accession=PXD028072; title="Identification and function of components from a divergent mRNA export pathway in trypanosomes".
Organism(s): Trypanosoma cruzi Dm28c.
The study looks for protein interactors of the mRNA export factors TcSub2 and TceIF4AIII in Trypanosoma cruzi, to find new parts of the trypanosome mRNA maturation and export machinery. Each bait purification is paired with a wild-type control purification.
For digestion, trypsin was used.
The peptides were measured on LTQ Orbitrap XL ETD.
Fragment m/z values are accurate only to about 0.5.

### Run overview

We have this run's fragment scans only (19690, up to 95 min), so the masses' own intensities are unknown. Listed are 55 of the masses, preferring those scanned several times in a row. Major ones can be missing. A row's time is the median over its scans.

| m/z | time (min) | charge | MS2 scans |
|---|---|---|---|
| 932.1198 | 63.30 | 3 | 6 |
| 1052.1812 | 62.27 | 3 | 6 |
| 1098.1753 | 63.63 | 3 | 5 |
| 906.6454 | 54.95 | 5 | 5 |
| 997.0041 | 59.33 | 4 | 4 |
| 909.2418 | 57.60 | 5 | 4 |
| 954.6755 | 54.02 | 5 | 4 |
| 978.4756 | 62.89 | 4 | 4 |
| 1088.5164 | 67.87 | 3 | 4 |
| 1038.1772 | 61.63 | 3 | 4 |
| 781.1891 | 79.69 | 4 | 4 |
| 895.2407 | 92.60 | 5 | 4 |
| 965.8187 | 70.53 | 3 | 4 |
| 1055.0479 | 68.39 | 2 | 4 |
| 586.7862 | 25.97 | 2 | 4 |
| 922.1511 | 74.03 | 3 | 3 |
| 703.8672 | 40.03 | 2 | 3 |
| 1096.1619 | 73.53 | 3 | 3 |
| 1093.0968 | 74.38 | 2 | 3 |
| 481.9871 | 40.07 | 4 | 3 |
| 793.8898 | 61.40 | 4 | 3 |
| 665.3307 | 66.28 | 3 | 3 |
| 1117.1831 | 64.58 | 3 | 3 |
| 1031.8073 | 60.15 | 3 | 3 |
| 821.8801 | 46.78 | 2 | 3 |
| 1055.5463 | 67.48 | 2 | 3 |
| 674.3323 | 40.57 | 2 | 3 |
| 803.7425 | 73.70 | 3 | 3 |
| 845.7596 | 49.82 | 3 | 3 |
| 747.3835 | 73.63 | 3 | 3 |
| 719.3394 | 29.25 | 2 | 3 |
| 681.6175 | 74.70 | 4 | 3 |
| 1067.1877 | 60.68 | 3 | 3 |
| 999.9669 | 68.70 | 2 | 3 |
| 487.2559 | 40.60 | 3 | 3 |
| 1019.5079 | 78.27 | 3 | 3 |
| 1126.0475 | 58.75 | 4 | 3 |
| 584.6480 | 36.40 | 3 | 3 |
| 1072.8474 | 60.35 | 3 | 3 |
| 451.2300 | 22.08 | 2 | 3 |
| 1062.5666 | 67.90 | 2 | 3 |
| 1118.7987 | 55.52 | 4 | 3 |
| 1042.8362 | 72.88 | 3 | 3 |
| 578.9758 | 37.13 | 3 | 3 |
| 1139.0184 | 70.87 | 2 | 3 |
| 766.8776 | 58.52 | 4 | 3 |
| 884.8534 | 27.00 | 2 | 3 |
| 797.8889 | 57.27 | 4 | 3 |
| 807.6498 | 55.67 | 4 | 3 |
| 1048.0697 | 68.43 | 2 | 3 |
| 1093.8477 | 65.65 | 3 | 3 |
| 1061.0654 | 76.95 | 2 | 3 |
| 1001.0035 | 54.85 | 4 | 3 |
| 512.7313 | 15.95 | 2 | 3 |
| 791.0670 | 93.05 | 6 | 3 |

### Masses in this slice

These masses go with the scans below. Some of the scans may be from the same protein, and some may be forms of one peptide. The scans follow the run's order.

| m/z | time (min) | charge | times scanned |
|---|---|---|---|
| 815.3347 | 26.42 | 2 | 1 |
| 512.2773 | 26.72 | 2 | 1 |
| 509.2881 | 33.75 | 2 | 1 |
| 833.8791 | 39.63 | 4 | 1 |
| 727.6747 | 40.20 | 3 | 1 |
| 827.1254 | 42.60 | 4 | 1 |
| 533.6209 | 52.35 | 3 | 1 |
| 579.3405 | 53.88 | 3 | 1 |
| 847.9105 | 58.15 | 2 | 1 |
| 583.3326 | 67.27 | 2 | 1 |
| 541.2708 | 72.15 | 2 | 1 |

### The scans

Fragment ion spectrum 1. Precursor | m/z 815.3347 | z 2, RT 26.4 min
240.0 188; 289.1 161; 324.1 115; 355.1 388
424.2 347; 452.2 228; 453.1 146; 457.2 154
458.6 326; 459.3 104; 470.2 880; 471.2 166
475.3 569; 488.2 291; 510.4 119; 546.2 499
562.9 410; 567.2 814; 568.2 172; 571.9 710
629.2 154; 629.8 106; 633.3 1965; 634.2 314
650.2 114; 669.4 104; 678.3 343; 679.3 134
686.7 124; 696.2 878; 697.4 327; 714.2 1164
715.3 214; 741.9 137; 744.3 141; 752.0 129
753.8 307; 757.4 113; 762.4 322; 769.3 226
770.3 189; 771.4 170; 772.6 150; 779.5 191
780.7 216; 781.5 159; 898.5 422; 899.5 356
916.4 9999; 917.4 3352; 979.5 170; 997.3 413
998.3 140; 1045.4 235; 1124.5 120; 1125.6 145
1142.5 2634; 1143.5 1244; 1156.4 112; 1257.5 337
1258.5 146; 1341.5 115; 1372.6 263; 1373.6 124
Assigned peaks: 289.1 is y2+ +NR, 475.3 is y4+ +GE, 546.2 is y5+ +A, 633.3 is y6+ +S, 762.4 is y7+ +E, 916.4 is y9+ +PG, 458.6 is y9++, 1045.4 is y10+ +E, 1142.5 is y11+ +P, 571.9 is y11++, 1257.5 is y12+ +D, 1372.6 is y13+ +D, 488.2 is b4+, 714.2 is b6+ +PE, 997.3 is b9+ +PGE, 1341.5 is b13+, 898.5 is y9-H2O+, 562.9 is y11-H2O++, 355.1 is b3-H2O+, 470.2 is b4-H2O+, 567.2 is b5-H2O+, 696.2 is b6-H2O+, 634.2 is y6+ isotope, 697.4 is b6-H2O+ isotope, 715.3 is b6+ isotope, 917.4 is y9+ isotope, 998.3 is b9+ isotope, 1143.5 is y11+ isotope, 1258.5 is y12+ isotope, 1373.6 is y13+ isotope
Proposed peptide: EQDDPEPGESAGENR (very high, 99%)

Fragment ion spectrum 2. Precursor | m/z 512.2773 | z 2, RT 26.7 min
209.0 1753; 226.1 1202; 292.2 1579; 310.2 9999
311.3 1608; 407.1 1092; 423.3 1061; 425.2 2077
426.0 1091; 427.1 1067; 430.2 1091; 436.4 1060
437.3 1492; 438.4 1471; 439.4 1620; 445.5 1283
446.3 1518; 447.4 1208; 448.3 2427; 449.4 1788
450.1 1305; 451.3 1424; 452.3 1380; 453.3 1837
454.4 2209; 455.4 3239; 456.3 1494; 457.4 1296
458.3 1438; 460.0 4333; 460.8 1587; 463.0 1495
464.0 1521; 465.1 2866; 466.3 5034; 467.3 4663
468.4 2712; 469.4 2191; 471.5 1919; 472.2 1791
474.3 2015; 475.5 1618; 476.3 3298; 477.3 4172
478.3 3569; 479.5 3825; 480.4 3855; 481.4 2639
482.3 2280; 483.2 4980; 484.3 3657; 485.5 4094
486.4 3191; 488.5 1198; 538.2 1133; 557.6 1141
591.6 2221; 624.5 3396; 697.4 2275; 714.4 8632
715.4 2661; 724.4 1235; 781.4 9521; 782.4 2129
Assigned peaks: 310.2 is y2+ +YK, 425.2 is y3+ +D, 538.2 is y4+ +I, 724.4 is y6+ +SV, 781.4 is y7+ +G, 455.4 is y8++ +K, 714.4 is b7+, 292.2 is y2-H2O+, 226.1 is b2-NH3+, 697.4 is b7-NH3+, 715.4 is b7+ isotope, 782.4 is y7+ isotope
Proposed peptide: NKGSVIDYK (very high, 99%)

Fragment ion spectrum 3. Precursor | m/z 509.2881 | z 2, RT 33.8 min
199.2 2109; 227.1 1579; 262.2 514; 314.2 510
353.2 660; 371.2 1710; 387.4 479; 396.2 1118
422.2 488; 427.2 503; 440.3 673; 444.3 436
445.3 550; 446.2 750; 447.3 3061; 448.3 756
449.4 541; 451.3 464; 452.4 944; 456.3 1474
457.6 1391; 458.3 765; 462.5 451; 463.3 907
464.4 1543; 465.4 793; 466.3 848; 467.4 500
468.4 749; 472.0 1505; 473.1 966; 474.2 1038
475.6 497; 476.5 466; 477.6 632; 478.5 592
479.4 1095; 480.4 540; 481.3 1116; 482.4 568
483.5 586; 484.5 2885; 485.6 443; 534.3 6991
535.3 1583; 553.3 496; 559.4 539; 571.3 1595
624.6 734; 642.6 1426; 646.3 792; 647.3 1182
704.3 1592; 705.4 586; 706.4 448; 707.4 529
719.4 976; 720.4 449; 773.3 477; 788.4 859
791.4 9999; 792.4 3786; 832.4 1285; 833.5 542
Assigned peaks: 262.2 is y2+ +SR, 447.3 is y4+ +GQ, 534.3 is y5+ +S, 647.3 is y6+ +I, 704.3 is y7+ +G, 791.4 is y8+ +S, 396.2 is y8++, 227.1 is b2+ +LI, 314.2 is b3+ +S, 371.2 is b4+ +G, 571.3 is b6+ +IS, 773.3 is y8-H2O+, 353.2 is b4-H2O+, 466.3 is b5-H2O+, 553.3 is b6-H2O+, 199.2 is a2+, 456.3 is a5+, 448.3 is y4+ isotope, 535.3 is y5+ isotope, 705.4 is y7+ isotope, 792.4 is y8+ isotope
Proposed peptide: LISGISGQSR (very high, 99%)

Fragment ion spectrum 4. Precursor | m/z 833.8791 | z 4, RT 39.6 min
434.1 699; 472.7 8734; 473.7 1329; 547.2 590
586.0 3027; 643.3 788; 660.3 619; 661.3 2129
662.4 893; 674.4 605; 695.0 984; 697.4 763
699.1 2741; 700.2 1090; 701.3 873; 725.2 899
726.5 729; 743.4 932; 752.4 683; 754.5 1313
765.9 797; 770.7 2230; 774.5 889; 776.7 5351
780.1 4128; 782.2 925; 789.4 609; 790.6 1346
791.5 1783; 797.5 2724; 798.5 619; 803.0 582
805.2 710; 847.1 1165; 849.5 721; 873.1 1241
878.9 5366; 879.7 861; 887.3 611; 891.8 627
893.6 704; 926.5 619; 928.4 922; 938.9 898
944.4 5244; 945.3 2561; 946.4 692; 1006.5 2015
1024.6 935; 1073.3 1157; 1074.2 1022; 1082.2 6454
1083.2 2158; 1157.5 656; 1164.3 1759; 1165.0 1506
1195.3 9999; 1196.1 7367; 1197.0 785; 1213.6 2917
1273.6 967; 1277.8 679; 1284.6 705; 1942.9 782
Assigned peaks: 661.3 is y6+, 847.1 is y8+ +GE, 944.4 is y9+ +P, 472.7 is y9++, 586.0 is y11++ +PE, 1164.3 is y21++, 776.7 is y21+++, 878.9 is y24+++ +PPL, 699.1 is b6+, 1006.5 is b9+ +PPL, 660.3 is b12++ +PES, 725.2 is b13++ +E, 774.5 is b14++ +V, 1024.6 is b18++, 1082.2 is b19++ +D, 1195.3 is b21++ +PE, 926.5 is y9-H2O+, 1073.3 is y10+ or b19-H2O++, 662.4 is y6+ isotope, 700.2 is b6+ isotope, 945.3 is y9+ isotope
Proposed peptide: NHVGYQPPLPESEVKEQDDPEPGES[Formyl]AGENR (very low, 35%)

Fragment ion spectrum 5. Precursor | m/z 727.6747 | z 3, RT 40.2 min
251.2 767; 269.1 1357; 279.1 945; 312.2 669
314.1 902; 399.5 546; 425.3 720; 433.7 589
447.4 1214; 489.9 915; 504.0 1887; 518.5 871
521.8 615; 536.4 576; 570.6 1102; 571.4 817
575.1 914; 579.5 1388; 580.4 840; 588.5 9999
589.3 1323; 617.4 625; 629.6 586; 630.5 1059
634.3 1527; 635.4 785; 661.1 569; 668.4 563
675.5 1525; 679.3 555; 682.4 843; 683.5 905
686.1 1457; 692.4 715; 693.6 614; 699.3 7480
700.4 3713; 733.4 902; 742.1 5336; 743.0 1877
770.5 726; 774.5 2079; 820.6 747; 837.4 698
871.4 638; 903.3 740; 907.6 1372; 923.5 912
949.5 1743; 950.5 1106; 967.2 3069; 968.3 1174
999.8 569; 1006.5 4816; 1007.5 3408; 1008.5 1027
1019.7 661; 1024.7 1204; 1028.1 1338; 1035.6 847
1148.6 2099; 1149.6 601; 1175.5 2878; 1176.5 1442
Assigned peaks: 634.3 is y5+, 733.4 is y6+ +V, 949.5 is y8+ +SE, 1175.5 is y10+ +PE, 588.5 is y10++, 742.1 is y13++ +PPL, 699.3 is b6+, 447.4 is b8++ +PP, 1006.5 is b9+ +L, 504.0 is b9++, 774.5 is b14++, 903.3 is b16++ +KE, 967.2 is b17++ +Q, 1024.7 is b18++ +D, 635.4 is y5+ isotope, 700.4 is b6+ isotope, 950.5 is y8+ isotope, 1007.5 is b9+ isotope, 1176.5 is y10+ isotope
Proposed peptide: NHVGYQPPLPESEVKEQDD (very high, 99%)

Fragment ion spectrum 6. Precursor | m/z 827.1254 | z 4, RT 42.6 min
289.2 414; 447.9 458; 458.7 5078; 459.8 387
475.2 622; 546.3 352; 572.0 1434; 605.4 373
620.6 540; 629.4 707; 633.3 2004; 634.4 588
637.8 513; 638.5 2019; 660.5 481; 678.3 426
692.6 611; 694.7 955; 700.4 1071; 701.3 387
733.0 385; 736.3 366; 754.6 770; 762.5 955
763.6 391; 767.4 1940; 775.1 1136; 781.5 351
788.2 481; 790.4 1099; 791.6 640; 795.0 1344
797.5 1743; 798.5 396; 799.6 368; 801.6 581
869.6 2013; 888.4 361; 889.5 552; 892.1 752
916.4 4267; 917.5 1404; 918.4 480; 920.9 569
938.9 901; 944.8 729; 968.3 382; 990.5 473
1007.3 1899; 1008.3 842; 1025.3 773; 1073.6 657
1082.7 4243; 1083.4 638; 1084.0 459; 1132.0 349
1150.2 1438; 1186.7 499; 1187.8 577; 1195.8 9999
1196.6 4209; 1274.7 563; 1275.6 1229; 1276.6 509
Compared with scan 1, the neutral mass is about 1675.82 Da heavier. Shared peaks include scan 1's y2+, y4+, y5+, y6+, y7+, y9+ and y9++.
Assigned peaks: 289.2 is y2+ +NR, 475.2 is y4+ +GE, 546.3 is y5+ +A, 633.3 is y6+ +S, 762.5 is y7+ +E, 916.4 is y9+ +PG, 458.7 is y9++, 629.4 is y12++ +DPE, 1150.2 is y21++, 767.4 is y21+++, 869.6 is y24+++ +PPL, 700.4 is b6+, 447.9 is b8++ +PP, 1007.3 is b9+ +L, 775.1 is b14++, 1082.7 is b19++, 1195.8 is b21++ +PE, 990.5 is b9-NH3+, 572.0 is y11++ or b5+, 797.5 is b7+ or b21+++, 634.4 is y6+ isotope, 701.3 is b6+ isotope, 763.6 is y7+ isotope, 917.5 is y9+ isotope, 1008.3 is b9+ isotope
Proposed peptide: N[Deamidated]HVGYQPPLPESEVKEQDDPEPGESAGENR (low, 50%) / NHVGYQ[Deamidated]PPLPESEVKEQDDPEPGESAGENR (low, 45%)
These differ only in where the modification sits.

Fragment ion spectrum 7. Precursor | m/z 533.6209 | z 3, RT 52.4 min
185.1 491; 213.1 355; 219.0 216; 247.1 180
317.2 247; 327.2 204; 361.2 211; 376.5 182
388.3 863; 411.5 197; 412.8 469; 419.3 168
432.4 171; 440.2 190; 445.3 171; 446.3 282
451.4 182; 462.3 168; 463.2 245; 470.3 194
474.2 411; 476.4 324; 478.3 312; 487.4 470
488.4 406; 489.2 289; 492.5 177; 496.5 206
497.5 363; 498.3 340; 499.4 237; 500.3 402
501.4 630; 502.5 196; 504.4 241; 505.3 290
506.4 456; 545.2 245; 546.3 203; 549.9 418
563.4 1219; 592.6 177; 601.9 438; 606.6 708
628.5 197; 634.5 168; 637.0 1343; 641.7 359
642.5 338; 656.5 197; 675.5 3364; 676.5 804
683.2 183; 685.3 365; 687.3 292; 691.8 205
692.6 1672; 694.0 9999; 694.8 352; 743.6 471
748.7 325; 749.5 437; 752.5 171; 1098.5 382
Assigned peaks: 317.2 is y3+ +AAR, 501.4 is y5+ +IA, 687.3 is y7+ +DA, 412.8 is y8++ +H, 478.3 is y9++ +M, 563.4 is y11++ +VA, 637.0 is y12++ +F, 694.0 is y13++ +N, 743.6 is y14++ +V, 213.1 is b2+ +LV, 327.2 is b3+ +N, 474.2 is b4+ +F, 1098.5 is b10+, 549.9 is b10++, 185.1 is a2+, 446.3 is a4+, 388.3 is y4+ or b7++, 502.5 is y5+ isotope
Proposed peptide: LVNFVAMHDAIAAAR (very high, 99%)

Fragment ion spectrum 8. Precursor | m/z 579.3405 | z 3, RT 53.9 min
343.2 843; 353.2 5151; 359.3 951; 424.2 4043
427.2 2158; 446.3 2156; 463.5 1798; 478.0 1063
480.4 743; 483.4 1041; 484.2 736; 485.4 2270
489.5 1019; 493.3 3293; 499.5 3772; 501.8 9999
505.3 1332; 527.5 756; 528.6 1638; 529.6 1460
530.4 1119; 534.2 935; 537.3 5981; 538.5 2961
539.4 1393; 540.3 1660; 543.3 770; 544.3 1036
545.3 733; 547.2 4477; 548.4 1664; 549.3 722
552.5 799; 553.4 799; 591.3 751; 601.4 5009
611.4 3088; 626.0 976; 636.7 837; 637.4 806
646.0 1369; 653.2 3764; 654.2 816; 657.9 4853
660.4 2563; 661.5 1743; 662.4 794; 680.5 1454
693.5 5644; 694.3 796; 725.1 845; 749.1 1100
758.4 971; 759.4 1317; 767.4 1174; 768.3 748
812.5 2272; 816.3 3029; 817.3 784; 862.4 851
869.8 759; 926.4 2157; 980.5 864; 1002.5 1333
Assigned peaks: 359.3 is y3+ +ALR, 446.3 is y4+ +S, 547.2 is y5+ +T, 660.4 is y6+ +L, 759.4 is y7+ +V, 485.4 is y9++ +PL, 812.5 is y16++, 767.4 is b8+, 489.5 is b10++ +PL, 646.0 is b13++ +VLT, 725.1 is b15++ +SA, 553.4 is a6+, 680.5 is b7+ or b14-H2O++, 548.4 is y5+ isotope, 768.3 is b8+ isotope
Proposed peptide: LHAGTTVSPLVLTSALR (very high, 99%)

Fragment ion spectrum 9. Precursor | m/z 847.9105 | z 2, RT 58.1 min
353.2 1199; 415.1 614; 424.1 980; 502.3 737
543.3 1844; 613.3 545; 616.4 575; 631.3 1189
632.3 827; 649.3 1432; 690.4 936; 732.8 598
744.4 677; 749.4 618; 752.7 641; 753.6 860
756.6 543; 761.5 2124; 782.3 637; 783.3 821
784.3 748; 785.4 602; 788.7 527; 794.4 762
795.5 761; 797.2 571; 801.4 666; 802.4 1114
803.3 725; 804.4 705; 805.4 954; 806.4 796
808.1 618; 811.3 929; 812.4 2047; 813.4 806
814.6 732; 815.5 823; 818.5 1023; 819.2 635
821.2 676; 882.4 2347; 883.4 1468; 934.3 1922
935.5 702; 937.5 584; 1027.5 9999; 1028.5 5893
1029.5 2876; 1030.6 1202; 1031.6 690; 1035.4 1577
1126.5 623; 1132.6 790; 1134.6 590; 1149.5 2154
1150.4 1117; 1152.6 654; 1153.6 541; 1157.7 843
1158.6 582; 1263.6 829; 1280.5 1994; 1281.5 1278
Assigned peaks: 543.3 is y5+, 690.4 is y6+ +F, 805.4 is y7+ +D, 934.3 is y8+ +E, 1035.4 is y9+ +T, 1149.5 is y10+ +N, 1280.5 is y11+ +M, 415.1 is b4+, 761.5 is b7+ +MNT, 1152.6 is b10+ +EDF, 1132.6 is y10-NH3+, 744.4 is b7-NH3+, 1134.6 is b10-H2O+, 935.5 is y8+ isotope, 1150.4 is y10+ isotope, 1153.6 is b10+ isotope, 1281.5 is y11+ isotope
Proposed peptide: LAMVMNTEDFPEGIK (very high, 99%)

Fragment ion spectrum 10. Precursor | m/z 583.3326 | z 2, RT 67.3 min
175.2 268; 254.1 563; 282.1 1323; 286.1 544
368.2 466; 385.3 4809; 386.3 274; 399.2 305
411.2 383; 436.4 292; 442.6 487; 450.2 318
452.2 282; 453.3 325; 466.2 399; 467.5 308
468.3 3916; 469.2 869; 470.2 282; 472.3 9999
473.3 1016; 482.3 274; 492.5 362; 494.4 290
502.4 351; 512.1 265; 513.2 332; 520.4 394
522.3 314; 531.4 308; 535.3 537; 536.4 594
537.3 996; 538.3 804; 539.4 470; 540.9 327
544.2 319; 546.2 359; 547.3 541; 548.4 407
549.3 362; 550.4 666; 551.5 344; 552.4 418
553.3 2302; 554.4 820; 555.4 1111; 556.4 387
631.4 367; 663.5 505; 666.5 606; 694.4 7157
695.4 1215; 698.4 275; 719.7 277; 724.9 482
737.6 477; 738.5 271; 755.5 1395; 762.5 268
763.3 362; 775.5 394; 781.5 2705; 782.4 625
Assigned peaks: 175.2 is y1+ +R, 385.3 is y3+ +PL, 472.3 is y4+ +S, 698.4 is y6+ +IL, 755.5 is y7+ +G, 282.1 is b3+ +[Gln->pyro-Glu]-QAV, 411.2 is b4+ +E, 468.3 is b5+ +G, 694.4 is b7+ +IL, 781.5 is b8+ +S, 368.2 is y3-NH3+, 450.2 is b5-H2O+, 254.1 is a3+, 553.3 is a6+, 386.3 is y3+ isotope, 469.2 is b5+ isotope, 473.3 is y4+ isotope, 695.4 is b7+ isotope, 782.4 is b8+ isotope
Proposed peptide: [Gln->pyro-Glu]-QAVEGILSPLR (very high, 99%)

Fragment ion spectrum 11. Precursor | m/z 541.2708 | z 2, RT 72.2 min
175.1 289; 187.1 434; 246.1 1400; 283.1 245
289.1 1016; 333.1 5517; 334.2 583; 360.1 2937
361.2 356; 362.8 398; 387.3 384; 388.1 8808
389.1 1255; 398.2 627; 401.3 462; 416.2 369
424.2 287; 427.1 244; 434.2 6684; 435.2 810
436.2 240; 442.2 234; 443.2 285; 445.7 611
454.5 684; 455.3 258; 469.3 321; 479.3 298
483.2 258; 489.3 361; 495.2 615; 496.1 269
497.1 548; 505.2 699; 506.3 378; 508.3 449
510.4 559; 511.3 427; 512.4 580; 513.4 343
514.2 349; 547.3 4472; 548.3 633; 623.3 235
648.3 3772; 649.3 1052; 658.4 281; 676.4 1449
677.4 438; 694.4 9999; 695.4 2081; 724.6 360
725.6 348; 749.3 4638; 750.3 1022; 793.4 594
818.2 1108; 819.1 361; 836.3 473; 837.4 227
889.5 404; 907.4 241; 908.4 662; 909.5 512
Assigned peaks: 175.1 is y1+ +R, 246.1 is y2+ +A, 333.1 is y3+ +S, 434.2 is y4+ +T, 547.3 is y5+ +L, 694.4 is y6+ +F, 793.4 is y7+ +V, 908.4 is y8+ +D, 289.1 is b2+ +[Acetyl]-MD, 388.1 is b3+ +V, 648.3 is b5+ +FL, 749.3 is b6+ +T, 836.3 is b7+ +S, 907.4 is b8+ +A, 416.2 is y4-H2O+, 676.4 is y6-H2O+, 818.2 is b7-H2O+, 360.1 is a3+, 389.1 is b3+ isotope, 435.2 is y4+ isotope, 548.3 is y5+ isotope, 649.3 is b5+ isotope, 695.4 is y6+ isotope, 750.3 is b6+ isotope, 819.1 is b7-H2O+ isotope, 837.4 is b7+ isotope
Proposed peptide: [Acetyl]-MDVFLTSAR (very high, 99%)

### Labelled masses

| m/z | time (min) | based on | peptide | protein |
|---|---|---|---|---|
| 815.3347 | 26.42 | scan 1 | EQDDPEPGESAGENR | DNA/RNA-binding protein Alba-like domain-containing protein (A0A2V2VUY5) |
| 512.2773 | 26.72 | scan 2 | NKGSVIDYK | Regulatory subunit of protein kinase a-like protein (V5DLV2) |
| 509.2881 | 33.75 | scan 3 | LISGISGQSR | Regulatory subunit of protein kinase a-like protein (V5DLV2) |
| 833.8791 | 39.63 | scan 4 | NHVGYQPPLPESEVKEQDDPEPGES[Formyl]AGENR (only a guess) | DNA/RNA-binding protein Alba-like domain-containing protein (A0A2V2VUY5), if the peptide is right |
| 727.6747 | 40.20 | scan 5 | NHVGYQPPLPESEVKEQDD | DNA/RNA-binding protein Alba-like domain-containing protein (A0A2V2VUY5) |
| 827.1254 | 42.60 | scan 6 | N[Deamidated]HVGYQPPLPESEVKEQDDPEPGESAGENR (site uncertain) | DNA/RNA-binding protein Alba-like domain-containing protein (A0A2V2VUY5) |
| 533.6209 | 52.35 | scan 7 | LVNFVAMHDAIAAAR | Symplekin C-terminal domain-containing protein (V5B755) |
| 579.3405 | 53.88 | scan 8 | LHAGTTVSPLVLTSALR | Symplekin C-terminal domain-containing protein (V5B755) |
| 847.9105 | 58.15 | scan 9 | LAMVMNTEDFPEGIK | Regulatory subunit of protein kinase a-like protein (V5DLV2) |
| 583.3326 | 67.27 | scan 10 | [Gln->pyro-Glu]-QAVEGILSPLR | Symplekin C-terminal domain-containing protein (V5B755) |
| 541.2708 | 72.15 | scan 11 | [Acetyl]-MDVFLTSAR | Symplekin C-terminal domain-containing protein (V5B755) |

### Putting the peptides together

- Scans 1, 5 and 6: 3 peptides of DNA/RNA-binding protein Alba-like domain-containing protein (C4B63_7g210, A0A2V2VUY5). These scans cover residues 133-162 of its 226 residues. Scan 4 may belong here too.
- Scans 2, 3 and 9: 3 peptides of Regulatory subunit of protein kinase a-like protein (TCDM_02777, V5DLV2). These scans cover residues 54-63, 72-80 and 289-303 of its 558 residues.
- Scans 7, 8, 10 and 11: 4 peptides of Symplekin C-terminal domain-containing protein (TCDM_10532, V5B755). These scans cover residues 1-9, 16-30, 223-233 and 257-273 of its 1450 residues.